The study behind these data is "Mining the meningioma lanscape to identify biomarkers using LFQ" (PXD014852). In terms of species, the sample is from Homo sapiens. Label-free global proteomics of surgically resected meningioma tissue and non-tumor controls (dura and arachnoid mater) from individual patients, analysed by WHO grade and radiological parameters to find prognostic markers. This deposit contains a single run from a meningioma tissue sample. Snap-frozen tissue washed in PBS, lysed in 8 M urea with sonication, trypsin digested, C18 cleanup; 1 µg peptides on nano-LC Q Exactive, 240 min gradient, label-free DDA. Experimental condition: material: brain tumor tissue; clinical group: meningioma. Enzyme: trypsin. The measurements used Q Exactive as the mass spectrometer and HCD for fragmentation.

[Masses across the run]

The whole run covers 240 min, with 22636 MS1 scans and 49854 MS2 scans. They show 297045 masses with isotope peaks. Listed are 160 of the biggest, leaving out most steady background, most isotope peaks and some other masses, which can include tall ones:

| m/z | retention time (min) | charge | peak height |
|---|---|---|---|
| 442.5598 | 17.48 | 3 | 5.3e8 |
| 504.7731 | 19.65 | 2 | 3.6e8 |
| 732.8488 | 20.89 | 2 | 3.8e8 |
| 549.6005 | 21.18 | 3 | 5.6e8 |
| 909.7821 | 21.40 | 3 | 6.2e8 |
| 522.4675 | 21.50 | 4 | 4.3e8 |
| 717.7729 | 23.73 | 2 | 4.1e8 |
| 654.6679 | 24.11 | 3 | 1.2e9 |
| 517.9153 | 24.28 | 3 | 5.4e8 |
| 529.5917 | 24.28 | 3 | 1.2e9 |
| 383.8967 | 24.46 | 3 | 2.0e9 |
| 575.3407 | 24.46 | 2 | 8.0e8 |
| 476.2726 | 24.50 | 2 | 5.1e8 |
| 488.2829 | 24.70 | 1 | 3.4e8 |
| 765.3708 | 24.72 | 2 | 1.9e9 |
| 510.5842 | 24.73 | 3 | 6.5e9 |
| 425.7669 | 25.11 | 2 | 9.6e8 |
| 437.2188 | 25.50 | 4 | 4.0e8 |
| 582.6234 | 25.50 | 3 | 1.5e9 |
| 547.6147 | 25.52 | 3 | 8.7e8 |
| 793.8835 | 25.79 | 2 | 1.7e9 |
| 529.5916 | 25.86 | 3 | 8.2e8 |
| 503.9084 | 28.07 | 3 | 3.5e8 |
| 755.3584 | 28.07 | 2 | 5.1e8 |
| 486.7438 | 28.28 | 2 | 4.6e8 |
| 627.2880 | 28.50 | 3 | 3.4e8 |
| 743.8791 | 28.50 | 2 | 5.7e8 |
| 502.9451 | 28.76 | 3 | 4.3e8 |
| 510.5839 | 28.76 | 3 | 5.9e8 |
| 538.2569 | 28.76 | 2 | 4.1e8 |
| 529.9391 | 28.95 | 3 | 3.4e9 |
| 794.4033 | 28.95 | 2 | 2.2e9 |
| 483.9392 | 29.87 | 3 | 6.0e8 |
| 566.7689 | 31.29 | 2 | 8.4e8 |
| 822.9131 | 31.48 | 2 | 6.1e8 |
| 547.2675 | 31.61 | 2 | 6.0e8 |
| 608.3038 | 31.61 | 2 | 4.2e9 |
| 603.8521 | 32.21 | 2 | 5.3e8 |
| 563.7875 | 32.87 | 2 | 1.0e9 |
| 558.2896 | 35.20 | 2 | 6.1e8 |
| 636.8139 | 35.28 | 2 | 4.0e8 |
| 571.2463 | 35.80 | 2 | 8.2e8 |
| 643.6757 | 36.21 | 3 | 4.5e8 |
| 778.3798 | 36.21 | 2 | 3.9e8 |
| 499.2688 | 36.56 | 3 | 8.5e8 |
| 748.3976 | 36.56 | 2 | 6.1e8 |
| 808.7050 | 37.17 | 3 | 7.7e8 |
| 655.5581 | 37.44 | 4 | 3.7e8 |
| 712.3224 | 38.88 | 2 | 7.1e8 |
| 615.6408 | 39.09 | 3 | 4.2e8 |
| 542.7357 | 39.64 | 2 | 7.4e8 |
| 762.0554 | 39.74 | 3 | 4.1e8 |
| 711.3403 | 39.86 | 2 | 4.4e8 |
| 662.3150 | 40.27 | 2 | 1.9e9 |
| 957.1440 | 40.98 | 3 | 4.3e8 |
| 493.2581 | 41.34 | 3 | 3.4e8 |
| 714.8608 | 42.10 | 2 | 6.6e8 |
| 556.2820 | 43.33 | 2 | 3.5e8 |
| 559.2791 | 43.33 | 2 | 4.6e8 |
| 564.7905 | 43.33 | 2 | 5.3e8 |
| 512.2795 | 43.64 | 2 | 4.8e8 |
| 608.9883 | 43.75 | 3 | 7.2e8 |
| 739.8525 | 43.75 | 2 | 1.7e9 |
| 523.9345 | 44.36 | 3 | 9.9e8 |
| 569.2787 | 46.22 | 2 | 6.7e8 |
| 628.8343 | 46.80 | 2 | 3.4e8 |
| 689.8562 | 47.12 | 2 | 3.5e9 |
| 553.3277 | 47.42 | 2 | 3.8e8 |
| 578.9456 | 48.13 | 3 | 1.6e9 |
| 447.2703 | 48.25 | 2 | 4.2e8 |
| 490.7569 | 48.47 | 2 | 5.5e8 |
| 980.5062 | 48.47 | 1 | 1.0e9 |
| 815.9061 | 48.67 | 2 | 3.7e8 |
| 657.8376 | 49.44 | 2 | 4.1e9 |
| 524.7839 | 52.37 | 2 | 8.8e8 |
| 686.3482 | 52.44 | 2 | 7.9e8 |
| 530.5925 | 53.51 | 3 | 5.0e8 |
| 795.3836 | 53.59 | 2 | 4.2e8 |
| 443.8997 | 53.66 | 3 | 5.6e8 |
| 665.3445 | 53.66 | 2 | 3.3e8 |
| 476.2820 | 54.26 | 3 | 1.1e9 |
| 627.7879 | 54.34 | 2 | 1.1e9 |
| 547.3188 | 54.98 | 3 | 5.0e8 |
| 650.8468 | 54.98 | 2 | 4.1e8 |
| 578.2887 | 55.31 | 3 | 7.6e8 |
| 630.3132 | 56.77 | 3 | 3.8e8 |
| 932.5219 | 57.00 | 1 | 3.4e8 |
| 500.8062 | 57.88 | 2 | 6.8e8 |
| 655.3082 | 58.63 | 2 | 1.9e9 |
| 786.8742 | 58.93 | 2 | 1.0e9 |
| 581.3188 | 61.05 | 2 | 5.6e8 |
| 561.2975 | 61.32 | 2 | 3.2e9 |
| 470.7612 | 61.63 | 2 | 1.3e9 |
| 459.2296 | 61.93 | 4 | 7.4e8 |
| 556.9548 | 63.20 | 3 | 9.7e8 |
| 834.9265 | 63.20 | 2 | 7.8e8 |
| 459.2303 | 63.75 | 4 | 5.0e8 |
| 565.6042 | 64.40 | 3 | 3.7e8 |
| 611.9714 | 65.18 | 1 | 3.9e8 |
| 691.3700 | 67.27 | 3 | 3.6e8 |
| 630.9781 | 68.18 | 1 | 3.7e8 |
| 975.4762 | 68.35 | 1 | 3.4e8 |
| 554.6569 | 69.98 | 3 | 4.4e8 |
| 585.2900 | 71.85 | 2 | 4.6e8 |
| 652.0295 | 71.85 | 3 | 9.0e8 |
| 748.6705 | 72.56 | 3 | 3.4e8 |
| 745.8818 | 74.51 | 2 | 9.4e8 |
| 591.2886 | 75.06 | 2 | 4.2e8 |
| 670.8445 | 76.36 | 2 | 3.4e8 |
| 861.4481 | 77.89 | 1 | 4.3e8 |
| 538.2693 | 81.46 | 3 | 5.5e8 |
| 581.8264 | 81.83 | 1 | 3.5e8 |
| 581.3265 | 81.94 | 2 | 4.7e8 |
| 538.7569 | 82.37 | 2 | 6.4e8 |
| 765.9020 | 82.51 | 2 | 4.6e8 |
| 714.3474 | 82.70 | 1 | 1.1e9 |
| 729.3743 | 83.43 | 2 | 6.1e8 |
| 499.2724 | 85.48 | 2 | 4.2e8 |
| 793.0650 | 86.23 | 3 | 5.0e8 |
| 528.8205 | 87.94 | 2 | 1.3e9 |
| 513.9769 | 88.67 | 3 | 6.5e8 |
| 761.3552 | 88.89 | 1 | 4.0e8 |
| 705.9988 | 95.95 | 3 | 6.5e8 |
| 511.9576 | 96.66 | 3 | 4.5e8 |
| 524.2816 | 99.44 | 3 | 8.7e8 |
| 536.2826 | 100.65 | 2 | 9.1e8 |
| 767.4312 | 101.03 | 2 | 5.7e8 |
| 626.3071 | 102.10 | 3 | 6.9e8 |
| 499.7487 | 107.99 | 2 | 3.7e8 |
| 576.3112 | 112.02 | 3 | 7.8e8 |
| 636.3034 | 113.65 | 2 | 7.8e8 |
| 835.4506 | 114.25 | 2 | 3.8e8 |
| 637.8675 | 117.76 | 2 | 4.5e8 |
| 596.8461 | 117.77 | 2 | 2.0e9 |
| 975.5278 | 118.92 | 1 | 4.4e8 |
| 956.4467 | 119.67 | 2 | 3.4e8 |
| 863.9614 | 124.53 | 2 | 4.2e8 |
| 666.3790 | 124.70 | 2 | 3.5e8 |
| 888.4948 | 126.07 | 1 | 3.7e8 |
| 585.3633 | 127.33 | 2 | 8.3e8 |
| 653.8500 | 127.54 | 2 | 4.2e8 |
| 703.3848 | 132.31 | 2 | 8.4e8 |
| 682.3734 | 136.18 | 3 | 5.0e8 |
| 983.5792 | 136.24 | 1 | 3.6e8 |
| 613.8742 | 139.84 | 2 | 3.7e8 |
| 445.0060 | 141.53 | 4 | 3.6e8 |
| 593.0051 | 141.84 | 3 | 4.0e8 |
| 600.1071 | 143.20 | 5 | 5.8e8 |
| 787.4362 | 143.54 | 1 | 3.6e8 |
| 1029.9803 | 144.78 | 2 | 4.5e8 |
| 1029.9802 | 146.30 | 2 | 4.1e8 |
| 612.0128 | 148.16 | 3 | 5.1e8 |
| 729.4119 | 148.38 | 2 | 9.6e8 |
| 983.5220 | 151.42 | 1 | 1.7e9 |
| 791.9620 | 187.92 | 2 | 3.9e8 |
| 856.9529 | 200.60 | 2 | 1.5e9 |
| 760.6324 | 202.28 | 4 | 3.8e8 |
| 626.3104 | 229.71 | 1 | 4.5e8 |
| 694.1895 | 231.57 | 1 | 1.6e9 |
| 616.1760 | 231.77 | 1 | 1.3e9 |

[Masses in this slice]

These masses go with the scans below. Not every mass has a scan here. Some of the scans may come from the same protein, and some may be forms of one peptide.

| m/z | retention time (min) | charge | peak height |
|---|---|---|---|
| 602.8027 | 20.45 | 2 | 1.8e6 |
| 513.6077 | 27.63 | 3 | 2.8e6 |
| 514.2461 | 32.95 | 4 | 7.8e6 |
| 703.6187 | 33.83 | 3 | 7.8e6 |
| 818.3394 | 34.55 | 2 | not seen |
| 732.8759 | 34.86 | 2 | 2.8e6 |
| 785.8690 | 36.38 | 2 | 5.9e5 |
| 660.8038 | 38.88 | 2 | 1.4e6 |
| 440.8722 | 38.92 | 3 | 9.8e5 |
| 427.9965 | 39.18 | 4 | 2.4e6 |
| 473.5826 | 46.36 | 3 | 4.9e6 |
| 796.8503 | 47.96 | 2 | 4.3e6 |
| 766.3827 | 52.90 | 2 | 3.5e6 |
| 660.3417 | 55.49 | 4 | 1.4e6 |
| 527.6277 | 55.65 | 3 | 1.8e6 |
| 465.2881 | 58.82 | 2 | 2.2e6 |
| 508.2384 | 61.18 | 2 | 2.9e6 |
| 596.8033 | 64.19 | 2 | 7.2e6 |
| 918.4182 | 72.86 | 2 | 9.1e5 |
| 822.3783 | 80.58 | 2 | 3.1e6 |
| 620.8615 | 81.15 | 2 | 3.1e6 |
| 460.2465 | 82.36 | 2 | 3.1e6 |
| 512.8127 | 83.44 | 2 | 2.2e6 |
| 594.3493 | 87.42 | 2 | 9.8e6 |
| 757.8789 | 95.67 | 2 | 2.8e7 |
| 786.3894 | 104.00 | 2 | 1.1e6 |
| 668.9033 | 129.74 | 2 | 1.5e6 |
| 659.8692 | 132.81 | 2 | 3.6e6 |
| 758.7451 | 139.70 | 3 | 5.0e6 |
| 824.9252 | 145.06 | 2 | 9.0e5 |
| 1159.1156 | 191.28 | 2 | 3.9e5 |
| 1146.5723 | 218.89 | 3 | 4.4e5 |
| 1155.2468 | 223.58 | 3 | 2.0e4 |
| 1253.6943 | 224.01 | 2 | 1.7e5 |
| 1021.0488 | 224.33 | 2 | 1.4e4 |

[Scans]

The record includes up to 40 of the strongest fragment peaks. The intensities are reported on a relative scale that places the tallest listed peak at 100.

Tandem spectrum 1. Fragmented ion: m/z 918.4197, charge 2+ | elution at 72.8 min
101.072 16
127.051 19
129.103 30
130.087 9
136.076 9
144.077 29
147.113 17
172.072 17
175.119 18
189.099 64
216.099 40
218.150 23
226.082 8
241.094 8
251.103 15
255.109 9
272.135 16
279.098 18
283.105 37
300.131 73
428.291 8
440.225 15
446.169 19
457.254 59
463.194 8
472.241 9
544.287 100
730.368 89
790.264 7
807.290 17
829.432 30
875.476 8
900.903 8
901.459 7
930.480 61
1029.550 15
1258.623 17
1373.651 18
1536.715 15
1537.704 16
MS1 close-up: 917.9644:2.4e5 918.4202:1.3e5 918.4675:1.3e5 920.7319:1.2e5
Peaks accounted for: y1 at 175.119, y4 at 457.254, y5 at 544.287, y6 at 730.368, y7 at 829.432, y8 at 930.480, y9 at 1029.550, y11 at 1258.623, y12 at 1373.651, y13 at 1536.715, b1 at 172.072, b2 at 300.131, b3 at 463.194, b6 at 807.290, y4-NH3 at 440.225, b2-NH3 at 283.105, b3-NH3 at 446.169, b6-NH3 at 790.264, a1 at 144.077, a2 at 272.135, internal-YD-CO at 251.103, internal-YD at 279.098, imm. Q at 101.072, imm. Y at 136.076
Best candidate: [Carbamidomethyl]-NQYDNDVTVWSPQGR
Posterior probability: 80%
Alternatives: anything else (confidence 20%)
From: Proteasome subunit alpha type-1 (PSMA1, P25786), if the peptide is right

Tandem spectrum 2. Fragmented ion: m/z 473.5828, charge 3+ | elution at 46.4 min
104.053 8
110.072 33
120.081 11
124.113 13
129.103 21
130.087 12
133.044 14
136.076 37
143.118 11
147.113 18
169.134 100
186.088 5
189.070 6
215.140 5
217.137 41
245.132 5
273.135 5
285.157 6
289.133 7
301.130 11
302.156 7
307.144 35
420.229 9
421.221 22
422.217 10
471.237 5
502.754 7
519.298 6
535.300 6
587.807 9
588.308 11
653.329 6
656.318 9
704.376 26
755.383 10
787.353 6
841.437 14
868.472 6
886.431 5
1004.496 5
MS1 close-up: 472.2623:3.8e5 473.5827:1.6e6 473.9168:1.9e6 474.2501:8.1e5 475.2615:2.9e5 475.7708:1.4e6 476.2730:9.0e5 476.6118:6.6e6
Peaks accounted for: y1 at 147.113, y2 at 307.144, y3 at 420.229, y4 at 519.298, y6 at 704.376, y7 at 841.437, y7(2+) at 421.221, y8 at 1004.496, y8(2+) at 502.754, y10(2+) at 587.807, y11(2+) at 653.329, b2 at 245.132, b3 at 302.156, y1-H2O at 129.103, y1-NH3 at 130.087, y2-H2O at 289.133, a2 at 217.137, internal-GQ at 186.088, internal-MG at 189.070, internal-YH-CO at 273.135, internal-GQV at 285.157, internal-YH at 301.130, internal-HGQV at 422.217, internal-GLYH at 471.237, imm. M at 104.053, imm. H at 110.072, imm. C(cam) at 133.044, imm. Y at 136.076, y10(2+) iso1 at 588.308
Best candidate: LMGLYHGQVLC[Carbamidomethyl]K
Posterior probability: 99%
From: Trifunctional enzyme subunit alpha, mitochondrial (HADHA, P40939)

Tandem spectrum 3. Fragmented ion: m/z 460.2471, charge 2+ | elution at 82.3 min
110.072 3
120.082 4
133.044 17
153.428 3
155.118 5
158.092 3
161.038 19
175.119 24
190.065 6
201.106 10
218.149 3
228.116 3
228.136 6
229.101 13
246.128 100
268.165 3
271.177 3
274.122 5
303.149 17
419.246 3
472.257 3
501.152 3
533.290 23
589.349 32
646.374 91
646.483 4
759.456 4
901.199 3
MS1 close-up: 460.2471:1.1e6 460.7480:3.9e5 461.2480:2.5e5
Peaks accounted for: y1 at 175.119, y3 at 419.246, y4 at 533.290, y5 at 646.374, y6 at 759.456, b2 at 274.122, y1-NH3 at 158.092, y2-NH3 at 271.177, a1 at 133.044, a2 at 246.128, internal-LN at 228.136, internal-ILNM at 472.257
Best candidate: C[Carbamidomethyl]ILNMLR
Posterior probability: 99%
From: Endoplasmic reticulum aminopeptidase 1 (ERAP1, Q9NZ08)

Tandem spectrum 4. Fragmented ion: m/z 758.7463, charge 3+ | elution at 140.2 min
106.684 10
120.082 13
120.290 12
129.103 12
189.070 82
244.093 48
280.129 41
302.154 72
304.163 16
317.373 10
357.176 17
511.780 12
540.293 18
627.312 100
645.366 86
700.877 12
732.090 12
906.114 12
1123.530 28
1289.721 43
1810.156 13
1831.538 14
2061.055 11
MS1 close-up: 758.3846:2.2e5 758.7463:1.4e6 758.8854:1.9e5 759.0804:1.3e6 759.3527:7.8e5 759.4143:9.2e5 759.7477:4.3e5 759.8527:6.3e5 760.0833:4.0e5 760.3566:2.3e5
Peaks accounted for: y2 at 304.163, y5 at 627.312, y9(2+) at 511.780, y10(2+) at 540.293, y12 at 1289.721, y12(2+) at 645.366, b2 at 189.070, b3 at 302.154, y13-H2O(2+) at 700.877, internal-DQ at 244.093, internal-DQL at 357.176
Best candidate: MGLVDQLVEPLGPGLKPPEER
Posterior probability: 90%
From: Trifunctional enzyme subunit alpha, mitochondrial (HADHA, P40939)

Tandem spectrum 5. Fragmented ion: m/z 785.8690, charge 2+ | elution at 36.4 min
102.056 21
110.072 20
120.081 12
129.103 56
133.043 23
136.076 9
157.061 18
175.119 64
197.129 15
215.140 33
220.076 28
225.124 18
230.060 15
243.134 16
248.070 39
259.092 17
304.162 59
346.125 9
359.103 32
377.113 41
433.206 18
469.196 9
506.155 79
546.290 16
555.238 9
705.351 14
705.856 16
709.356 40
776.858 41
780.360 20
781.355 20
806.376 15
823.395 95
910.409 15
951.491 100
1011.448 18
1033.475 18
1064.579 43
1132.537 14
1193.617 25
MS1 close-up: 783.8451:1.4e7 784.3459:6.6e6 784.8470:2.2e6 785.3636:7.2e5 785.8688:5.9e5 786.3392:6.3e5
Peaks accounted for: y1 at 175.119, y2 at 304.162, y3 at 433.206, y4 at 546.290, y5 at 709.356, y6 at 823.395, y7 at 951.491, y8 at 1064.579, y9 at 1193.617, y11(2+) at 705.351, b2 at 248.070, b3 at 377.113, b4 at 506.155, y6-NH3 at 806.376, b2-H2O at 230.060, b3-H2O at 359.103, a1 at 133.043, a2 at 220.076, precursor-NH3(2+) at 776.858, internal-EI-CO at 215.140, internal-EI-H2O at 225.124, internal-EI at 243.134, internal-EE at 259.092, internal-SEE at 346.125, imm. E at 102.056, imm. Y at 136.076, y11(2+) iso1 at 705.856
Best candidate: C[Carbamidomethyl]SEEIKNYIEER with an M+1 precursor
Posterior probability: 99%
From: Guanine nucleotide-binding protein G(I)/G(S)/G(O) subunit gamma-11 (GNG11, P61952)

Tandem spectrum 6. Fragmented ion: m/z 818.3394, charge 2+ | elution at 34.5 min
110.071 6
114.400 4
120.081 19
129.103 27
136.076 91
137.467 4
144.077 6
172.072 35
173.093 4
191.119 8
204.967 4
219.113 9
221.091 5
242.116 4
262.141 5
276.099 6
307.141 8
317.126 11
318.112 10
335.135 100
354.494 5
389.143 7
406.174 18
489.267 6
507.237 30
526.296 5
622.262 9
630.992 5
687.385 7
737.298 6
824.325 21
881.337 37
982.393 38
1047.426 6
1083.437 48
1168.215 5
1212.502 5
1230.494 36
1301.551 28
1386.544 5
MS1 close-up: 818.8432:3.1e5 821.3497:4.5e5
Peaks accounted for: y4 at 507.237, y5 at 622.262, y6 at 737.298, y7 at 824.325, y8 at 881.337, y9 at 982.393, y10 at 1083.437, y11 at 1230.494, b2 at 172.072, b3 at 335.135, b4 at 406.174, b13 at 1301.551, y11-H2O at 1212.502, b3-H2O at 317.126, b3-NH3 at 318.112, b4-NH3 at 389.143, a2 at 144.077, a3 at 307.141, internal-AT at 173.093, internal-AF-CO at 191.119, internal-AF at 219.113, internal-GY at 221.091, imm. F at 120.081, imm. Y at 136.076
Best candidate: NGYAFTTGSDDATC[Carbamidomethyl]R
Posterior probability: 99%
From: Guanine nucleotide-binding protein G(I)/G(S)/G(T) subunit beta-2 (GNB2, P62879)

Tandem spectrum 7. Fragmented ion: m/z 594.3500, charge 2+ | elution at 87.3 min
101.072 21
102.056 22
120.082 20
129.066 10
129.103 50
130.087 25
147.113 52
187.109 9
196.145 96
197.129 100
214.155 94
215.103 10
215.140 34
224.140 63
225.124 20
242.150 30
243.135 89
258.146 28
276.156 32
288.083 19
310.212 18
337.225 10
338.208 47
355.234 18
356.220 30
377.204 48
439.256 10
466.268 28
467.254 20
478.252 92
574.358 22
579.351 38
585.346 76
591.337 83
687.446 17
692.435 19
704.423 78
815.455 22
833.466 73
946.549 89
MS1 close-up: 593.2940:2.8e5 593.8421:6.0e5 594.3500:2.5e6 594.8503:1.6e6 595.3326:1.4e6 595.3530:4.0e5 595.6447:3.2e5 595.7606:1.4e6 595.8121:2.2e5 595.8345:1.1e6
Peaks accounted for: y1 at 147.113, y2 at 276.156, y3 at 377.204, y4 at 478.252, y5 at 591.337, y6 at 704.423, y7 at 833.466, y8 at 946.549, b2 at 242.150, b3 at 355.234, y1-H2O at 129.103, y1-NH3 at 130.087, y2-H2O at 258.146, y7-H2O at 815.455, b2-H2O at 224.140, b2-NH3 at 225.124, b3-H2O at 337.225, b3-NH3 at 338.208, b4-H2O at 466.268, b4-NH3 at 467.254, b5-H2O at 579.351, b6-H2O at 692.435, a1 at 101.072, a2 at 214.155, precursor-H2O(2+) at 585.346, internal-IT-H2O at 197.129, internal-IT at 215.140, internal-LE at 243.135, internal-LLE at 356.220, imm. E at 102.056
Best candidate: QLLEIITTEK
Posterior probability: 99%
From: Trifunctional enzyme subunit alpha, mitochondrial (HADHA, P40939)

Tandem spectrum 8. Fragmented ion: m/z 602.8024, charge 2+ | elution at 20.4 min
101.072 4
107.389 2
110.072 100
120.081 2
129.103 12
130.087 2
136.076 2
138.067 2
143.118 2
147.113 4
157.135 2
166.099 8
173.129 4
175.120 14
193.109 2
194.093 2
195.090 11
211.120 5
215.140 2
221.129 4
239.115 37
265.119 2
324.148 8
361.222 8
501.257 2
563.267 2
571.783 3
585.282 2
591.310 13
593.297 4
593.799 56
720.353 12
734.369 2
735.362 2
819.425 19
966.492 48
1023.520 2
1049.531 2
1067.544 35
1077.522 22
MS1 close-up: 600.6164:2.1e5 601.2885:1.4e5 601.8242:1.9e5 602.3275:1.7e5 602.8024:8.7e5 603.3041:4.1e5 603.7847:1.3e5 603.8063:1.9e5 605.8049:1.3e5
Peaks accounted for: y1 at 175.120, y3 at 361.222, y5 at 591.310, y6 at 720.353, y7 at 819.425, y8 at 966.492, y9 at 1067.544, b2 at 239.115, y9-H2O at 1049.531, a2 at 211.120, precursor-H2O(2+) at 593.799, imm. H at 110.072, imm. F at 120.081
Best candidate: HTFVETESVR
Posterior probability: 99%
From: Coatomer subunit delta (ARCN1, P48444)

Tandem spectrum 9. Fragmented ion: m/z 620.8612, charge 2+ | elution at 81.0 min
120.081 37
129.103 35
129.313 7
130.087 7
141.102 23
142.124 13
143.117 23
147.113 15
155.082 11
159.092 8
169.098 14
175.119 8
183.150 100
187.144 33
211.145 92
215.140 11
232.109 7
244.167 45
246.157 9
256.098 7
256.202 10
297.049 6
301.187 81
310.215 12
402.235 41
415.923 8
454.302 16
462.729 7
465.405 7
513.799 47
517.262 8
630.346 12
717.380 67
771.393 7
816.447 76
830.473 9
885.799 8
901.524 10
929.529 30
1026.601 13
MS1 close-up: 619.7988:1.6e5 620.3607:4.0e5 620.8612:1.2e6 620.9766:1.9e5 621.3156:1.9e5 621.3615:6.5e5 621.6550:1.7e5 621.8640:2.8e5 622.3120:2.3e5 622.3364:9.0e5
Peaks accounted for: y1 at 147.113, y3 at 301.187, y4 at 402.235, y5 at 517.262, y6 at 630.346, y7 at 717.380, y8 at 816.447, y9 at 929.529, y10(2+) at 513.799, b2 at 215.140, y1-H2O at 129.103, y1-NH3 at 130.087, a2 at 187.144, internal-PG at 155.082, internal-PL-CO at 183.150, internal-PL at 211.145, internal-PLV at 310.215
Best candidate: LTPLVSLDTPGK
Posterior probability: 99%
From: Glyoxalase domain-containing protein 4 (GLOD4, Q9HC38)

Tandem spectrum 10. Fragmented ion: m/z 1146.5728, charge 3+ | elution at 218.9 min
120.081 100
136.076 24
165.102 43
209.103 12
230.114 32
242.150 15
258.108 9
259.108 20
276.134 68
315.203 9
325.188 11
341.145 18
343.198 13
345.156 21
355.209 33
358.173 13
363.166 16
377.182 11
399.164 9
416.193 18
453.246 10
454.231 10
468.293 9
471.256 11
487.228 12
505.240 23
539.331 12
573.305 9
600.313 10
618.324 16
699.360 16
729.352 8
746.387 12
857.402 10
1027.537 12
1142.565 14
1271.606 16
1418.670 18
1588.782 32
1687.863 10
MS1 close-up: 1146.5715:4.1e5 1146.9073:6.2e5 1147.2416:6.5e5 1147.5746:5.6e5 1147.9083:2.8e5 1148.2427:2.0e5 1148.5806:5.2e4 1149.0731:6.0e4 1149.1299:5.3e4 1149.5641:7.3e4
Peaks accounted for: y3 at 355.209, y4 at 468.293, y5 at 539.331, y6 at 699.360, y9 at 1027.537, y10 at 1142.565, y11 at 1271.606, y12 at 1418.670, y14 at 1588.782, y15 at 1687.863, b2 at 276.134, b3 at 363.166, b5 at 505.240, b6 at 618.324, b8 at 746.387, b2-NH3 at 259.108, b3-H2O at 345.156, b4-H2O at 416.193, b5-H2O at 487.228, b6-H2O at 600.313, b8-NH3 at 729.352, internal-HA at 209.103, internal-SAA at 230.114, internal-LQ at 242.150, internal-QE at 258.108, internal-SAAI at 343.198, internal-QSAA at 358.173, imm. F at 120.081, imm. Y at 136.076
Best candidate: FQSAAIGALQEASEAYLVGLFEDTNLC[Carbamidomethyl]AIHAK
Posterior probability: 90%
From: Histone H3.3 (H3-3A, P84243)

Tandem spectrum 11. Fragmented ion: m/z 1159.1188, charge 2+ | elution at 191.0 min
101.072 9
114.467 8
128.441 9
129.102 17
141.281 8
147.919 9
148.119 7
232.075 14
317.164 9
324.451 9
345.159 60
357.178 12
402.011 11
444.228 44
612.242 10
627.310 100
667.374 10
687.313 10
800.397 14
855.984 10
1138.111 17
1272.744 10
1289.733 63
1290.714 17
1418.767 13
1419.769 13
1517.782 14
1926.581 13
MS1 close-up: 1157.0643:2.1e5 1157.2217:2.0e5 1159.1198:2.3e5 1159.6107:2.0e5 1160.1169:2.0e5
Peaks accounted for: y5 at 627.310, y12 at 1289.733, y13 at 1418.767, b2 at 232.075, b3 at 345.159, b4 at 444.228, b6 at 687.313, b7 at 800.397, a3 at 317.164, internal-DQL at 357.178, imm. Q at 101.072, y13 iso1 at 1419.769
Best candidate: [Carbamyl]-MGLVDQLVEPLGPGLKPPEER
Posterior probability: 40%
Alternatives: anything else (confidence 60%)
From: Trifunctional enzyme subunit alpha, mitochondrial (HADHA, P40939), if the peptide is right

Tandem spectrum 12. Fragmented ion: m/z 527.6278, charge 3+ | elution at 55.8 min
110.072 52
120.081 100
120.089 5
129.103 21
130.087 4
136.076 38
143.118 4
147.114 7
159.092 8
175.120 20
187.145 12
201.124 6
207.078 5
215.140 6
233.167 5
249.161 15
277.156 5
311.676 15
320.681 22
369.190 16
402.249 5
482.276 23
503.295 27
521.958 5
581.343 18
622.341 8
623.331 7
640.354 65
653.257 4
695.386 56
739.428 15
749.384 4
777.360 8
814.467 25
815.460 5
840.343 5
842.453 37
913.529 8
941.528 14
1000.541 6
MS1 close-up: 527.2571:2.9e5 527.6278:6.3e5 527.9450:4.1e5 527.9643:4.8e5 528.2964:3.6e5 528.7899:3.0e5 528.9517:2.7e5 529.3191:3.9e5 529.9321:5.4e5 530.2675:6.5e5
Peaks accounted for: y1 at 175.120, y3 at 402.249, y4 at 503.295, y5 at 640.354, y5(2+) at 320.681, y6 at 739.428, y8 at 1000.541, b3 at 369.190, b4 at 482.276, b5 at 581.343, b6 at 695.386, b7 at 842.453, b8 at 941.528, y5-H2O at 622.341, y5-NH3 at 623.331, y5-H2O(2+) at 311.676, a7 at 814.467, a8 at 913.529, precursor-NH3(3+) at 521.958, imm. H at 110.072, imm. F at 120.081
Best candidate: RPDIVNFVHTNLR
Posterior probability: 99%
From: Large ribosomal subunit protein uL4 (RPL4, P36578)

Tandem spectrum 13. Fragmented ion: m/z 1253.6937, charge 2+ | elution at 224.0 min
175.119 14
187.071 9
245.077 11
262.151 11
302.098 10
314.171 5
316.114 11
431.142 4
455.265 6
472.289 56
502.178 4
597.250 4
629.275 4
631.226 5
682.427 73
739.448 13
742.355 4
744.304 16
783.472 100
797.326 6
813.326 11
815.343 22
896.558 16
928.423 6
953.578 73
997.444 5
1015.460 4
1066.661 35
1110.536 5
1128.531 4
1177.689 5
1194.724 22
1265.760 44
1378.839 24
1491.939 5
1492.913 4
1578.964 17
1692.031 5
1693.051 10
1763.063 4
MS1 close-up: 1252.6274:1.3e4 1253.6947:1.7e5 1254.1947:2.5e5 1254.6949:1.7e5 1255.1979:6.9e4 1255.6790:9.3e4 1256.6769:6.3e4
Peaks accounted for: y1 at 175.119, y2 at 262.151, y4 at 472.289, y6 at 682.427, y7 at 783.472, y8 at 896.558, y9 at 953.578, y10 at 1066.661, y11 at 1194.724, y12 at 1265.760, y13 at 1378.839, y14 at 1491.939, y15 at 1578.964, y16 at 1692.031, y17 at 1763.063, b2 at 187.071, b3 at 302.098, b4 at 431.142, b5 at 502.178, b6 at 631.226, b7 at 744.304, b8 at 815.343, b9 at 928.423, b10 at 1015.460, b11 at 1128.531, y4-NH3 at 455.265, y11-NH3 at 1177.689, b8-H2O at 797.326, b10-H2O at 997.444, b11-H2O at 1110.536, internal-ED at 245.077, internal-AEL at 314.171, internal-DEA at 316.114
Best candidate: GEDEAELALSLLAQLGITPLPLSR
Posterior probability: 99%
From: Microtubule-associated protein 1S (MAP1S, Q66K74)

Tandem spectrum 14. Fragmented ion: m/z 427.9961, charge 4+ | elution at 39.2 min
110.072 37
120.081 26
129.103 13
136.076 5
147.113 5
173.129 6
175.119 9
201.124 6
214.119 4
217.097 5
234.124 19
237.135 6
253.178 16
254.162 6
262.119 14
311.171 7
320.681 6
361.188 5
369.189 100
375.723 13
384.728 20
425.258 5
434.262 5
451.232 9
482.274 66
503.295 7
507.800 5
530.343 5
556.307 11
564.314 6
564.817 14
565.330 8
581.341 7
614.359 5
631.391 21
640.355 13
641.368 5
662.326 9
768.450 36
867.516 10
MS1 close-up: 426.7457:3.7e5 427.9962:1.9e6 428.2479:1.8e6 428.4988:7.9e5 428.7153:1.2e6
Compared with scan 12, this peptide measures about 128.09 Da heavier. Recurring here: scan 12's b3, b4 and b5. Moved by the same mass, divided by the ion's charge: that scan's y3 to 530.343 (y4 here), y4 to 631.391 (y5 here), y5 to 768.450 (y6 here), y5(2+) to 384.728 (y6(2+) here), y6 to 867.516 (y7 here).
Peaks accounted for: y1 at 147.113, y4 at 530.343, y5 at 631.391, y6 at 768.450, y6(2+) at 384.728, y7 at 867.516, y7(2+) at 434.262, y8(2+) at 507.800, y9(2+) at 564.817, y10(2+) at 614.359, b2 at 254.162, b3 at 369.189, b4 at 482.274, b5 at 581.341, y1-H2O at 129.103, y6-H2O(2+) at 375.723, y7-H2O(2+) at 425.258, y9-NH3(2+) at 556.307, b2-NH3 at 237.135, b5-NH3 at 564.314, internal-VN at 214.119, internal-NF-CO at 234.124, internal-NF at 262.119, internal-VNF at 361.188, imm. H at 110.072, imm. F at 120.081
Best candidate: RPDIVNFVHTNLRK
Posterior probability: 99%
From: Large ribosomal subunit protein uL4 (RPL4, P36578)

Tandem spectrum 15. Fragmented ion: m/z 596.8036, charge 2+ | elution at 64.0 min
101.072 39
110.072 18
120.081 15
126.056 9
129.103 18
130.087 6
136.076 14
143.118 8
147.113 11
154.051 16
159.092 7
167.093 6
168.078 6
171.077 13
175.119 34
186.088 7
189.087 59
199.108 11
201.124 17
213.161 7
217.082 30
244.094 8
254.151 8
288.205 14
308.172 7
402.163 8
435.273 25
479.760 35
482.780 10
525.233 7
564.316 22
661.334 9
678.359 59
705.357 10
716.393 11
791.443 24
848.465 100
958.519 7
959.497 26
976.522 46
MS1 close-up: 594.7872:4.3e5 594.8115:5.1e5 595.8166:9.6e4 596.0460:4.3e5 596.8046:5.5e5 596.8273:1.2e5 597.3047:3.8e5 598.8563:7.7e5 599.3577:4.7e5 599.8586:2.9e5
Peaks accounted for: y1 at 175.119, y2 at 288.205, y3 at 435.273, y4 at 564.316, y5 at 678.359, y6 at 791.443, y7 at 848.465, y8 at 976.522, b2 at 217.082, b4 at 402.163, y5-NH3 at 661.334, y8-H2O at 958.519, y8-NH3 at 959.497, y8-H2O(2+) at 479.760, a2 at 189.087, internal-QG at 186.088, internal-NE at 244.094, imm. Q at 101.072, imm. F at 120.081
Best candidate: SEQGINEFLR
Posterior probability: 99%
From: Protein disulfide-isomerase A6 (PDIA6, Q15084)

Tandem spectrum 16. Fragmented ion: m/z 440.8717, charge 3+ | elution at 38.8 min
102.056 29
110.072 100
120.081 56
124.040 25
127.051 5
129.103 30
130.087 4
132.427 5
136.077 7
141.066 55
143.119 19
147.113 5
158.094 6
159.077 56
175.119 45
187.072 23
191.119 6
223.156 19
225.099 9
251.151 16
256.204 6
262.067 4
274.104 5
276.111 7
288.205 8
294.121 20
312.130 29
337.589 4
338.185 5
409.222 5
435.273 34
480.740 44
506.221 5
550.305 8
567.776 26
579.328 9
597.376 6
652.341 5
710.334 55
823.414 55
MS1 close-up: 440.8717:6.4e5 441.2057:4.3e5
Peaks accounted for: y1 at 175.119, y2 at 288.205, y3 at 435.273, y4 at 550.305, y5 at 710.334, y6 at 823.414, y7(2+) at 480.740, y9(2+) at 567.776, b2 at 187.072, b3 at 274.104, y1-NH3 at 158.094, a2 at 159.077, internal-HI-CO at 223.156, internal-SH at 225.099, internal-HI at 251.151, internal-SSH-H2O at 294.121, internal-SSH at 312.130, internal-SHI at 338.185, imm. E at 102.056, imm. H at 110.072, imm. F at 120.081
Best candidate: GESSHIC[Carbamidomethyl]DFIR
Posterior probability: 99%
From: Palmitoyl-protein thioesterase 1 (PPT1, P50897)

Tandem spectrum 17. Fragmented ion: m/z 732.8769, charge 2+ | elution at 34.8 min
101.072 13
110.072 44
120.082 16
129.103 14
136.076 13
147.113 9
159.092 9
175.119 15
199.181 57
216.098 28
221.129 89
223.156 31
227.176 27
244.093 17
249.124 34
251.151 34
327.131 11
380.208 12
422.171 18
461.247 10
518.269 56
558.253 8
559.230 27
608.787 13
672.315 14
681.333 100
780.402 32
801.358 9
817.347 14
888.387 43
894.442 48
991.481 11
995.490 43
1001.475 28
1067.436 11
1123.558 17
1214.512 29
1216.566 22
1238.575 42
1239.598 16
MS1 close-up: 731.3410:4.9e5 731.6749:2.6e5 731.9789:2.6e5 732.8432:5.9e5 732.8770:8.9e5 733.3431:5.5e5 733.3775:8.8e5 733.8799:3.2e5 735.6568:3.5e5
Peaks accounted for: y1 at 175.119, y4 at 461.247, y5 at 518.269, y6 at 681.333, y7 at 780.402, y8 at 894.442, y9 at 995.490, y10 at 1123.558, y11 at 1238.575, b2 at 227.176, a2 at 199.181, internal-TN at 216.098, internal-DQ at 244.093, imm. Q at 101.072, imm. Y at 136.076
Best candidate: ILDQTNVYGSAQR
Posterior probability: 99%
From: Heterogeneous nuclear ribonucleoprotein U-like protein 1 (HNRNPUL1, Q9BUJ2)

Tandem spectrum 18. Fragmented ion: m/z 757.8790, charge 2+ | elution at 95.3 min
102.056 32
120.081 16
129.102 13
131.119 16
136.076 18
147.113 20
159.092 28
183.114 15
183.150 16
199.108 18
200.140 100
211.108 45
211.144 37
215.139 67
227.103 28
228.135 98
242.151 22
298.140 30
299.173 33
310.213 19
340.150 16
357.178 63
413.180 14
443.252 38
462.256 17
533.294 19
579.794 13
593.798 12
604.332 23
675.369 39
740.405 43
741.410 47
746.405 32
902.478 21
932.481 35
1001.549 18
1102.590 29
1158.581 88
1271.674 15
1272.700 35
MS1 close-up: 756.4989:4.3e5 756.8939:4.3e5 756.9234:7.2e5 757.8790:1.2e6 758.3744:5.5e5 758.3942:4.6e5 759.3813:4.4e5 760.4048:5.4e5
Peaks accounted for: y1 at 147.113, y4 at 462.256, y5 at 533.294, y6 at 604.332, y7 at 675.369, y8 at 746.405, y9 at 932.481, y11 at 1158.581, y11(2+) at 579.794, b2 at 228.135, b3 at 357.178, y1-H2O at 129.102, b2-NH3 at 211.108, b3-NH3 at 340.150, a2 at 200.140, internal-EP-CO at 199.108, internal-EP at 227.103, internal-PEW at 413.180, imm. E at 102.056, imm. W at 159.092
Best candidate: NLEPEWAAAASEVK
Posterior probability: 99%
From: Protein disulfide-isomerase A6 (PDIA6, Q15084)

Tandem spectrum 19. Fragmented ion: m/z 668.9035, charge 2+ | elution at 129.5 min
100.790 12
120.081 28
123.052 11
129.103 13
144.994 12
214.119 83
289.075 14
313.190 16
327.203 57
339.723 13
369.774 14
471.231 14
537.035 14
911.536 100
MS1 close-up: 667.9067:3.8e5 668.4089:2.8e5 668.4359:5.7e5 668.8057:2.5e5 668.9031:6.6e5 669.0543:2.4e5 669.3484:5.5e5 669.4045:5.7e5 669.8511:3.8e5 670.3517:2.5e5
Peaks accounted for: y8 at 911.536, b3 at 214.119, b4 at 313.190
Best candidate: AAAVLPVLDLAQR
Posterior probability: 90%
From: NADH dehydrogenase [ubiquinone] flavoprotein 2, mitochondrial (NDUFV2, P19404)

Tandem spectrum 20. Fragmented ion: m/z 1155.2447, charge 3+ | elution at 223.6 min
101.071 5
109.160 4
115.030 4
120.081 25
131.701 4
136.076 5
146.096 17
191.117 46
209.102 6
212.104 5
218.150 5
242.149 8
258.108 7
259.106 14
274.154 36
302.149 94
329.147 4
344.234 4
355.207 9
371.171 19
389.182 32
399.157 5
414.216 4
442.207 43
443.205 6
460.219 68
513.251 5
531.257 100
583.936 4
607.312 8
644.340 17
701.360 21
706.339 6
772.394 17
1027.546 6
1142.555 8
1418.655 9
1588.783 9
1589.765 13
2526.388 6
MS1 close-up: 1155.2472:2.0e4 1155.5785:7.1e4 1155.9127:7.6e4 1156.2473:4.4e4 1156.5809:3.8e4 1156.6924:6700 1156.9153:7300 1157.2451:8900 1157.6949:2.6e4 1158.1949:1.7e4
Peaks accounted for: y2 at 218.150, y3 at 355.207, y9 at 1027.546, y10 at 1142.555, y12 at 1418.655, y14 at 1588.783, b2 at 302.149, b3 at 389.182, b4 at 460.219, b5 at 531.257, b6 at 644.340, b7 at 701.360, b8 at 772.394, b3-H2O at 371.171, b4-H2O at 442.207, b5-H2O at 513.251, a1 at 146.096, a2 at 274.154, internal-HA at 209.102, internal-LQ at 242.149, internal-QE at 258.108, internal-QEA at 329.147, imm. Q at 101.071, imm. F at 120.081, imm. Y at 136.076
Best candidate: [Delta:H(2)C(2)]-FQSAAIGALQEASEAYLVGLFEDTNLC[Carbamidomethyl]AIHAK
Posterior probability: 40%
Alternatives: anything else (confidence 60%)
From: Histone H3.3 (H3-3A, P84243), if the peptide is right

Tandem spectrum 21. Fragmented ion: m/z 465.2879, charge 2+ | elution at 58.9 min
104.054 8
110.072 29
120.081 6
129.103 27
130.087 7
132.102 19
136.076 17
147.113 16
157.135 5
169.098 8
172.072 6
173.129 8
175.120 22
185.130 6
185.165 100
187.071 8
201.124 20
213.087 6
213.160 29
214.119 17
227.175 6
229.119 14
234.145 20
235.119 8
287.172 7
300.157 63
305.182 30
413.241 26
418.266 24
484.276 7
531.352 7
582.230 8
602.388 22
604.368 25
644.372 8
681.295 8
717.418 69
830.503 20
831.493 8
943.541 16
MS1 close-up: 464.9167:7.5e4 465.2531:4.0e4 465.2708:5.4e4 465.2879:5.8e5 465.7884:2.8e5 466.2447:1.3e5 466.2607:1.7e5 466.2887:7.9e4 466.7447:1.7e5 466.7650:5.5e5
Peaks accounted for: y1 at 147.113, y2 at 234.145, y3 at 305.182, y4 at 418.266, y5 at 531.352, y6 at 602.388, y7 at 717.418, y8 at 830.503, b2 at 213.160, y1-H2O at 129.103, y1-NH3 at 130.087, y3-H2O at 287.172, y4-NH3(2+) at 201.124, a2 at 185.165, internal-AL-CO at 157.135, internal-AL at 185.130, internal-DA at 187.071, internal-LL at 227.175, internal-LD at 229.119, internal-LDA at 300.157, internal-LDAL at 413.241
Best candidate: VLDALLASK
Posterior probability: 99%
From: Microtubule-associated protein 1S (MAP1S, Q66K74)

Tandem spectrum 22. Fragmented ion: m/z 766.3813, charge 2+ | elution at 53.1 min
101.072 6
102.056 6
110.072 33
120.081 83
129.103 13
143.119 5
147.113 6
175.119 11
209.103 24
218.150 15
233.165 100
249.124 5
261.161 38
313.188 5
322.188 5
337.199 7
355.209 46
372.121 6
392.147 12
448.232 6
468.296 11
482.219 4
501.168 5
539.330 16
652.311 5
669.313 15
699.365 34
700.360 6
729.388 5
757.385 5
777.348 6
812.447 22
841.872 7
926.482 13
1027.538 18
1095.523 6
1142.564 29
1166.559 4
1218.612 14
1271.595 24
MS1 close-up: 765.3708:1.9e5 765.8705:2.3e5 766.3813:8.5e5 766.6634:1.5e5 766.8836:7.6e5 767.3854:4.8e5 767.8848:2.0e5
Relative to scan 10, the neutral mass is about 1905.95 Da lighter. The peaks in common include that scan's y3, y4, y5, y6, y9 and y10.
Peaks accounted for: y1 at 147.113, y2 at 218.150, y3 at 355.209, y4 at 468.296, y5 at 539.330, y6 at 699.365, y7 at 812.447, y8 at 926.482, y9 at 1027.538, y10 at 1142.564, b2 at 261.161, y1-H2O at 129.103, y3-H2O at 337.199, a2 at 233.165, precursor-H2O(2+) at 757.385, internal-HA at 209.103, internal-AIH at 322.188, internal-FED at 392.147, internal-C[Carbamidomethyl]AIH at 482.219, imm. E at 102.056, imm. H at 110.072, imm. F at 120.081
Best candidate: LFEDTNLC[Carbamidomethyl]AIHAK
Posterior probability: 99%
From: Histone H3.3 (H3-3A, P84243) (or a close relative)

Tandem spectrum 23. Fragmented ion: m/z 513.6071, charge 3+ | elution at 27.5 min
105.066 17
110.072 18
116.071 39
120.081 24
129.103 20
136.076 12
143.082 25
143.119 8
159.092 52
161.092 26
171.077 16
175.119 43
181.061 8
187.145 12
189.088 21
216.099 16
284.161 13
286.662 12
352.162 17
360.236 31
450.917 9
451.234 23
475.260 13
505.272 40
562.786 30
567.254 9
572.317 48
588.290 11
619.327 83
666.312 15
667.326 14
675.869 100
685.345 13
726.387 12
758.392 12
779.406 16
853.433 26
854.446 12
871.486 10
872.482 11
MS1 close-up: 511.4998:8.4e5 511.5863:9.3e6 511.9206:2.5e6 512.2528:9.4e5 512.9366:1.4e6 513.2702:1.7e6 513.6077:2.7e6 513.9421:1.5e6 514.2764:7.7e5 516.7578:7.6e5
Peaks accounted for: y1 at 175.119, y3 at 451.234, y4 at 588.290, y5 at 685.345, y7 at 853.433, y8(2+) at 505.272, y9(2+) at 562.786, y10(2+) at 619.327, y11(2+) at 675.869, y11(3+) at 450.917, y12(2+) at 726.387, b2 at 189.088, b2-H2O at 171.077, b3-H2O at 284.161, a2 at 161.092, imm. H at 110.072, imm. F at 120.081
Best candidate: STLIDRPAPHFER
Posterior probability: 99%
From: Band 4.1-like protein 2 (EPB41L2, O43491)

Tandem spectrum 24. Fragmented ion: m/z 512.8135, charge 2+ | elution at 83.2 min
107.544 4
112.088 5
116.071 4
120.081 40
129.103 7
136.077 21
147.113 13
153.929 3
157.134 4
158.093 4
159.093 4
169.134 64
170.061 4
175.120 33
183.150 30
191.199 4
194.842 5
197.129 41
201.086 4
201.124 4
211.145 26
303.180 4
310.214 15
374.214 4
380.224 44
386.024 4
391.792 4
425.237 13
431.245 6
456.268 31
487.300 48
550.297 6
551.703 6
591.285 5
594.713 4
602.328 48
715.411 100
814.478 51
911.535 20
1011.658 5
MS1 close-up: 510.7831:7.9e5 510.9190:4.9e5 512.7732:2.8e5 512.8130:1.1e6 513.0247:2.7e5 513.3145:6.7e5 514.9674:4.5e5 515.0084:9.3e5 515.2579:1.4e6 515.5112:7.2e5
Peaks accounted for: y1 at 175.120, y2 at 303.180, y3 at 374.214, y4 at 487.300, y5 at 602.328, y6 at 715.411, y7 at 814.478, y8 at 911.535, y8(2+) at 456.268, b2 at 211.145, b3 at 310.214, y1-NH3 at 158.093, a2 at 183.150, internal-PV-CO at 169.134, internal-PV at 197.129, imm. R-NH3 at 112.088
Best candidate: LPVLDLAQR
Posterior probability: 99%
From: NADH dehydrogenase [ubiquinone] flavoprotein 2, mitochondrial (NDUFV2, P19404)

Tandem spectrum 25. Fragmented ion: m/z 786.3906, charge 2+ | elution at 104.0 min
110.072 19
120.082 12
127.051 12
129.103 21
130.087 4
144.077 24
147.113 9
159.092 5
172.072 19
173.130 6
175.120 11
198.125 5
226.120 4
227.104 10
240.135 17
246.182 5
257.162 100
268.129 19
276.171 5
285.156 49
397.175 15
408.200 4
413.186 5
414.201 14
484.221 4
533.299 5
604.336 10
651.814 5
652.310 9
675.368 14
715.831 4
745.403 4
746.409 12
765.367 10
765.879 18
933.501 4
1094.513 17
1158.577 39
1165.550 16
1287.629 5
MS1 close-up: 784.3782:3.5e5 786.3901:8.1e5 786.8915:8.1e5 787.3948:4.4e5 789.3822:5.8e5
Compared with scan 18, this peptide measures about 57.02 Da heavier. The peaks in common include scan 18's y1, y5, y6, y7, y8 and y11. Shifted by that mass: scan 18's b2 to 285.156, b3 to 414.201.
Peaks accounted for: y1 at 147.113, y2 at 246.182, y5 at 533.299, y6 at 604.336, y7 at 675.368, y8 at 746.409, y11 at 1158.577, y12 at 1287.629, b1 at 172.072, b2 at 285.156, b3 at 414.201, y1-H2O at 129.103, y1-NH3 at 130.087, b2-NH3 at 268.129, b3-NH3 at 397.175, a1 at 144.077, a2 at 257.162, internal-EP at 227.104, internal-PEW at 413.186, internal-PEWA at 484.221, imm. W at 159.092
Best candidate: [Carbamidomethyl]-NLEPEWAAAASEVK
Posterior probability: 80%
Alternatives: anything else (confidence 20%)
From: Protein disulfide-isomerase A6 (PDIA6, Q15084), if the peptide is right

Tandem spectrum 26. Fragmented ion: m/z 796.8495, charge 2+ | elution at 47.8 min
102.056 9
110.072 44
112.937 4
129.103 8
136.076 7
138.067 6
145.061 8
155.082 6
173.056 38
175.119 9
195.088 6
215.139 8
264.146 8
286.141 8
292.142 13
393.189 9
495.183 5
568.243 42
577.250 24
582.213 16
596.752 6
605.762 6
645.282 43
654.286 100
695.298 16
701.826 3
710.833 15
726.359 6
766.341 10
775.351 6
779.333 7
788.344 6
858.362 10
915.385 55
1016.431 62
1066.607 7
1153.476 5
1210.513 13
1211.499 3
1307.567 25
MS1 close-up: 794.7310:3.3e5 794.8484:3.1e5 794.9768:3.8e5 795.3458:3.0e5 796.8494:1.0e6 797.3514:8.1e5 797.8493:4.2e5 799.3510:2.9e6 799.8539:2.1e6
Peaks accounted for: y1 at 175.119, y3 at 495.183, y4 at 582.213, y5 at 695.298, y6 at 858.362, y7 at 915.385, y8 at 1016.431, y9(2+) at 577.250, y10 at 1210.513, y10(2+) at 605.762, y11 at 1307.567, y11(2+) at 654.286, y12(2+) at 710.833, b1 at 173.056, b2 at 286.141, y9-H2O(2+) at 568.243, y10-H2O(2+) at 596.752, y11-H2O(2+) at 645.282, y12-H2O(2+) at 701.826, a1 at 145.061, precursor-NH3(2+) at 788.344, internal-PG at 155.082, internal-GH at 195.088, internal-PGH at 292.142, internal-PGHT at 393.189, imm. E at 102.056, imm. H at 110.072, imm. Y at 136.076
Best candidate: [Carbamyl]-ELPGHTGYLSC[Carbamidomethyl]C[Carbamidomethyl]R
Posterior probability: 90%
From: Guanine nucleotide-binding protein G(I)/G(S)/G(T) subunit beta-2 (GNB2, P62879) (or a close relative)

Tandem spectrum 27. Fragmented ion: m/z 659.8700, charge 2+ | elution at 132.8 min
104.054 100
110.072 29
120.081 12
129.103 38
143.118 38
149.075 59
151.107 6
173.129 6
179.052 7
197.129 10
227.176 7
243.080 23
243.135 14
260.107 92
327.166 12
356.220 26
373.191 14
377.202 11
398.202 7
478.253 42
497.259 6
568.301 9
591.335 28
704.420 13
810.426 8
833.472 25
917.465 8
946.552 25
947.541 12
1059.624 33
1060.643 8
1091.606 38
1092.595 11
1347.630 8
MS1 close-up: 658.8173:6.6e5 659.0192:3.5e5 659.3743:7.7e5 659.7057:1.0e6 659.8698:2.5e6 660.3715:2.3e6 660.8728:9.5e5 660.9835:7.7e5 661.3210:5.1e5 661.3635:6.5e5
Compared with scan 7, the neutral mass is about 131.04 Da heavier. The peaks in common include scan 7's y3, y4, y5, y6, y7 and y8. Shifted by that mass: scan 7's b2 to 373.191 (b3 here).
Peaks accounted for: y3 at 377.202, y4 at 478.253, y5 at 591.335, y6 at 704.420, y7 at 833.472, y8 at 946.552, y9 at 1059.624, b2 at 260.107, b3 at 373.191, y1-H2O at 129.103, b2-NH3 at 243.080, internal-LL at 227.176, internal-LE at 243.135, internal-LLE at 356.220, imm. M at 104.054
Best candidate: MQLLEIITTEK
Posterior probability: 99%
From: Trifunctional enzyme subunit alpha, mitochondrial (HADHA, P40939)

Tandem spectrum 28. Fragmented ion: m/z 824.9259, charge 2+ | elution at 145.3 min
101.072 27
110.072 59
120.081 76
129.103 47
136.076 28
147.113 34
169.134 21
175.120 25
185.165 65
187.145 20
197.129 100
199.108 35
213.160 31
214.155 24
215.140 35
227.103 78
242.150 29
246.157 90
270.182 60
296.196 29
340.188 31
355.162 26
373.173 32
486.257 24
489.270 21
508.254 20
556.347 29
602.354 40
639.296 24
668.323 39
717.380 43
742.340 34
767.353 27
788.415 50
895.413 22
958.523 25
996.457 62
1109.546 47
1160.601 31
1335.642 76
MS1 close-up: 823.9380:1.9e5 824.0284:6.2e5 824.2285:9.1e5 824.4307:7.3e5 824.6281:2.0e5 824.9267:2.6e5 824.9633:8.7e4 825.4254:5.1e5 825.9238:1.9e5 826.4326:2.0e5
Peaks accounted for: y1 at 175.120, y2 at 246.157, y4 at 508.254, y5 at 639.296, y6 at 767.353, y7 at 895.413, y8 at 996.457, y9 at 1109.546, y11 at 1335.642, y11(2+) at 668.323, b2 at 215.140, b2-H2O at 197.129, b3-H2O at 296.196, a2 at 187.145, internal-PE-CO at 199.108, internal-PE at 227.103, internal-PEL at 340.188, imm. Q at 101.072, imm. F at 120.081
Best candidate: LTVPELTQQMFDAR
Posterior probability: 99%
From: Tubulin beta-6 chain (TUBB6, Q9BUF5)

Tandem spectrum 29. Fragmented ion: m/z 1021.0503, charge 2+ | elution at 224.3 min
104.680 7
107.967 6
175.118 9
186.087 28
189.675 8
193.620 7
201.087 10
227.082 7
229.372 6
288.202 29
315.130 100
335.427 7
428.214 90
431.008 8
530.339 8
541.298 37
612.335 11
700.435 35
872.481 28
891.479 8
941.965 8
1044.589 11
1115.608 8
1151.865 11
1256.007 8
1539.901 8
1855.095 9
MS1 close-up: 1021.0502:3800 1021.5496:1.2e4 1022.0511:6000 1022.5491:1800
Peaks accounted for: y1 at 175.118, y2 at 288.202, y6 at 700.435, y8 at 872.481, y11 at 1115.608, b2 at 186.087, b3 at 315.130, b4 at 428.214, b5 at 541.298, b6 at 612.335, internal-AE at 201.087
Best candidate: [Carbamyl]-AAELIANSLATAGDGLIELR
Posterior probability: 90%
From: Prohibitin 1 (PHB1, P35232)

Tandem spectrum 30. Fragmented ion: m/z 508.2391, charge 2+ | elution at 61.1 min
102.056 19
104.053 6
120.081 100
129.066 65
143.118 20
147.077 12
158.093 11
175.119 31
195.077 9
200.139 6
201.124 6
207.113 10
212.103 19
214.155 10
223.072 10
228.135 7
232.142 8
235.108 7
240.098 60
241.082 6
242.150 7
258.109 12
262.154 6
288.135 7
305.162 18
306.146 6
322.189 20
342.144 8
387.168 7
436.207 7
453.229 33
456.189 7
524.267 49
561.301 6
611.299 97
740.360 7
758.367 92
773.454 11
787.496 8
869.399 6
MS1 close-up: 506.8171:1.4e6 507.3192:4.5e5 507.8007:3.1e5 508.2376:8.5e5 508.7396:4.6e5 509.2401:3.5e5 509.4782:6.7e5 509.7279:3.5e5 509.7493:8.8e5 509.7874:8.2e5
Peaks accounted for: y1 at 175.119, y2 at 322.189, y3 at 453.229, y4 at 524.267, y5 at 611.299, y6 at 758.367, b2 at 258.109, y1-NH3 at 158.093, y2-NH3 at 305.162, y3-NH3 at 436.207, y6-H2O at 740.360, y7-NH3 at 869.399, b2-H2O at 240.098, b2-NH3 at 241.082, b3-H2O at 387.168, a1 at 102.056, internal-FS-CO at 207.113, internal-FS at 235.108, internal-FSA-H2O at 288.135, internal-FSA at 306.146, imm. M at 104.053, imm. F at 120.081
Best candidate: EQFSAMFR
Posterior probability: 99%
From: Tubulin beta-6 chain (TUBB6, Q9BUF5)

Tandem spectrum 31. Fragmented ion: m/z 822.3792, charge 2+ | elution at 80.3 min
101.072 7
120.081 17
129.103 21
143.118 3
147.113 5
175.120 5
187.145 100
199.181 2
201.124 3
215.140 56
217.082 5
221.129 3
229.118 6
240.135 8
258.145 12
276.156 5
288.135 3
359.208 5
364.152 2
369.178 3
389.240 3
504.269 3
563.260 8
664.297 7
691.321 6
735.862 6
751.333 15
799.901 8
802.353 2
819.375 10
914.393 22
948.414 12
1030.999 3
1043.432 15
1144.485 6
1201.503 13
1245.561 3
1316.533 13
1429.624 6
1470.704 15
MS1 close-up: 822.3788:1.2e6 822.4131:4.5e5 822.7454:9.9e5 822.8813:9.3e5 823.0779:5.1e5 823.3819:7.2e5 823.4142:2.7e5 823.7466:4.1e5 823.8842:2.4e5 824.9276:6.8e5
Peaks accounted for: y1 at 147.113, y2 at 276.156, y3 at 389.240, y4 at 504.269, y5 at 664.297, y6 at 751.333, y7 at 914.393, y8 at 1043.432, y9 at 1144.485, y10 at 1201.503, y11 at 1316.533, y12 at 1429.624, b2 at 215.140, y1-H2O at 129.103, y2-H2O at 258.145, a2 at 187.145, internal-LD-CO at 201.124, internal-LD at 229.118
Best candidate: TLLDGTEYSC[Carbamidomethyl]DLEK
Posterior probability: 99%
From: Band 4.1-like protein 2 (EPB41L2, O43491)

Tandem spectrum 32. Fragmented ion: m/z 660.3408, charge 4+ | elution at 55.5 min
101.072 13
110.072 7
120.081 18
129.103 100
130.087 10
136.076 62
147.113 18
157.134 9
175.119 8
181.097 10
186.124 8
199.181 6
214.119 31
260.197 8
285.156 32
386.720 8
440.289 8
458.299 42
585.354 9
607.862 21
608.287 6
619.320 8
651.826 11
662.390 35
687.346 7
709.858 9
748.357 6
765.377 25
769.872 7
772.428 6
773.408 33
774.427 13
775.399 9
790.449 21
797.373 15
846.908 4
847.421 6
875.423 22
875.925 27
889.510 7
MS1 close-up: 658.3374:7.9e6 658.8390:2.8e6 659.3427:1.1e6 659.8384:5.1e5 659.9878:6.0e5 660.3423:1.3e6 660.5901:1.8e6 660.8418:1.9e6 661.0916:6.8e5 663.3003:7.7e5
Peaks accounted for: y1 at 147.113, y2 at 260.197, y4 at 458.299, y6 at 662.390, y7 at 790.449, y8 at 889.510, b2 at 214.119, b3 at 285.156, b15(2+) at 765.377, b16(2+) at 846.908, b17(2+) at 875.423, y1-NH3 at 130.087, y4-H2O at 440.289, y7-H2O(2+) at 386.720, a1 at 129.103, a2 at 186.124, imm. Q at 101.072, imm. H at 110.072, imm. F at 120.081, imm. Y at 136.076, b17(2+) iso1 at 875.925
Best candidate: [Carbamidomethyl]-VGAVDADKHHSLGGQYGVQGFPTIK
Posterior probability: 35%
Alternatives: anything else (confidence 65%)
From: Protein disulfide-isomerase A6 (PDIA6, Q15084), if the peptide is right

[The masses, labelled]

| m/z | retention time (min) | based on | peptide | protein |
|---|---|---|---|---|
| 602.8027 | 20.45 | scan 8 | HTFVETESVR | ARCN1 |
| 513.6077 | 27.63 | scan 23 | STLIDRPAPHFER | EPB41L2 |
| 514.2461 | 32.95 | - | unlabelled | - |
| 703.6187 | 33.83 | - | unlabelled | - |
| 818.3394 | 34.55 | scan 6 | NGYAFTTGSDDATC[Carbamidomethyl]R | GNB2 |
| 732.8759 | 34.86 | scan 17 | ILDQTNVYGSAQR | HNRNPUL1 |
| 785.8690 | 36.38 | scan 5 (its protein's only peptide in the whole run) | C[Carbamidomethyl]SEEIKNYIEER with an M+1 precursor | GNG11 (rests on one peptide) |
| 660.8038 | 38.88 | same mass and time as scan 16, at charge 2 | GESSHIC[Carbamidomethyl]DFIR | PPT1 |
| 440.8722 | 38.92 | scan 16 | GESSHIC[Carbamidomethyl]DFIR | PPT1 |
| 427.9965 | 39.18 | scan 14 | RPDIVNFVHTNLRK | RPL4 |
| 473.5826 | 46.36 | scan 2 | LMGLYHGQVLC[Carbamidomethyl]K | HADHA |
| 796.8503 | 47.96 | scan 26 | [Carbamyl]-ELPGHTGYLSC[Carbamidomethyl]C[Carbamidomethyl]R | GNB2 (or a close relative) |
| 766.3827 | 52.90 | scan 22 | LFEDTNLC[Carbamidomethyl]AIHAK | H3-3A (or a close relative) |
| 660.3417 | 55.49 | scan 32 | [Carbamidomethyl]-VGAVDADKHHSLGGQYGVQGFPTIK (only a guess) | PDIA6, if the peptide is right |
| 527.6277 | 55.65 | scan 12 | RPDIVNFVHTNLR | RPL4 |
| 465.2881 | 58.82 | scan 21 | VLDALLASK | MAP1S |
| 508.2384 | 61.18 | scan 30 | EQFSAMFR | TUBB6 |
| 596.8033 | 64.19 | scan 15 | SEQGINEFLR | PDIA6 |
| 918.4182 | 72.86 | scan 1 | [Carbamidomethyl]-NQYDNDVTVWSPQGR (uncertain) | PSMA1, if the peptide is right |
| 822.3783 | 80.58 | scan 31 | TLLDGTEYSC[Carbamidomethyl]DLEK | EPB41L2 |
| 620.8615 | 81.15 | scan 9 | LTPLVSLDTPGK | GLOD4 |
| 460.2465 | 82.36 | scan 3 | C[Carbamidomethyl]ILNMLR | ERAP1 |
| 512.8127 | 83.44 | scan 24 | LPVLDLAQR | NDUFV2 |
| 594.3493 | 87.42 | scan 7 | QLLEIITTEK | HADHA |
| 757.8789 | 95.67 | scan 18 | NLEPEWAAAASEVK | PDIA6 |
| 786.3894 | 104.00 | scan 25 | [Carbamidomethyl]-NLEPEWAAAASEVK (uncertain) | PDIA6, if the peptide is right |
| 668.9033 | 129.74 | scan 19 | AAAVLPVLDLAQR | NDUFV2 |
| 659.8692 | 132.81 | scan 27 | MQLLEIITTEK | HADHA |
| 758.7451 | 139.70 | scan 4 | MGLVDQLVEPLGPGLKPPEER | HADHA |
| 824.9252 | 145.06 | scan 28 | LTVPELTQQMFDAR | TUBB6 |
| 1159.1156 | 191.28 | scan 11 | [Carbamyl]-MGLVDQLVEPLGPGLKPPEER (only a guess) | HADHA, if the peptide is right |
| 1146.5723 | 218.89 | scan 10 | FQSAAIGALQEASEAYLVGLFEDTNLC[Carbamidomethyl]AIHAK | H3-3A |
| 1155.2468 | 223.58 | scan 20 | [Delta:H(2)C(2)]-FQSAAIGALQEASEAYLVGLFEDTNLC[Carbamidomethyl]AIHAK (only a guess) | H3-3A, if the peptide is right |
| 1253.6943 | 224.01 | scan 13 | GEDEAELALSLLAQLGITPLPLSR | MAP1S |
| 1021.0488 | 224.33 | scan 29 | [Carbamyl]-AAELIANSLATAGDGLIELR | PHB1 |

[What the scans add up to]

- Scans 2, 4, 7 and 27: 4 peptides of Trifunctional enzyme subunit alpha, mitochondrial (HADHA, P40939). These scans cover residues 215-235, 339-350 and 506-516 of its 763 residues. Scan 11 may belong here too.
- Scans 6 and 26: 2 peptides of Guanine nucleotide-binding protein G(I)/G(S)/G(T) subunit beta-2 (GNB2, P62879). These scans cover residues 138-150 and 237-251 of its 340 residues. 1 of the peptides could also come from a close relative.
- Scans 10 and 22: 2 peptides of Histone H3.3 (H3-3A, P84243). These scans cover residues 85-116 of its 136 residues. 1 of the peptides could also come from a close relative. Scan 20 may belong here too.
- Scans 12 and 14: 2 peptides of Large ribosomal subunit protein uL4 (RPL4, P36578). These scans cover residues 33-46 of its 427 residues.
- Scans 13 and 21: 2 peptides of Microtubule-associated protein 1S (MAP1S, Q66K74). These scans cover residues 351-374 and 992-1000 of its 1059 residues.
- Scans 15 and 18: 2 peptides of Protein disulfide-isomerase A6 (PDIA6, Q15084). These scans cover residues 195-208 and 377-386 of its 440 residues. Scans 25 and 32 may belong here too.
- Scans 19 and 24: 2 peptides of NADH dehydrogenase [ubiquinone] flavoprotein 2, mitochondrial (NDUFV2, P19404). These scans cover residues 76-88 of its 249 residues.
- Scans 23 and 31: 2 peptides of Band 4.1-like protein 2 (EPB41L2, O43491). These scans cover residues 223-236 and 529-541 of its 1005 residues.
- Scans 28 and 30: 2 peptides of Tubulin beta-6 chain (TUBB6, Q9BUF5). These scans cover residues 284-297 and 383-390 of its 446 residues.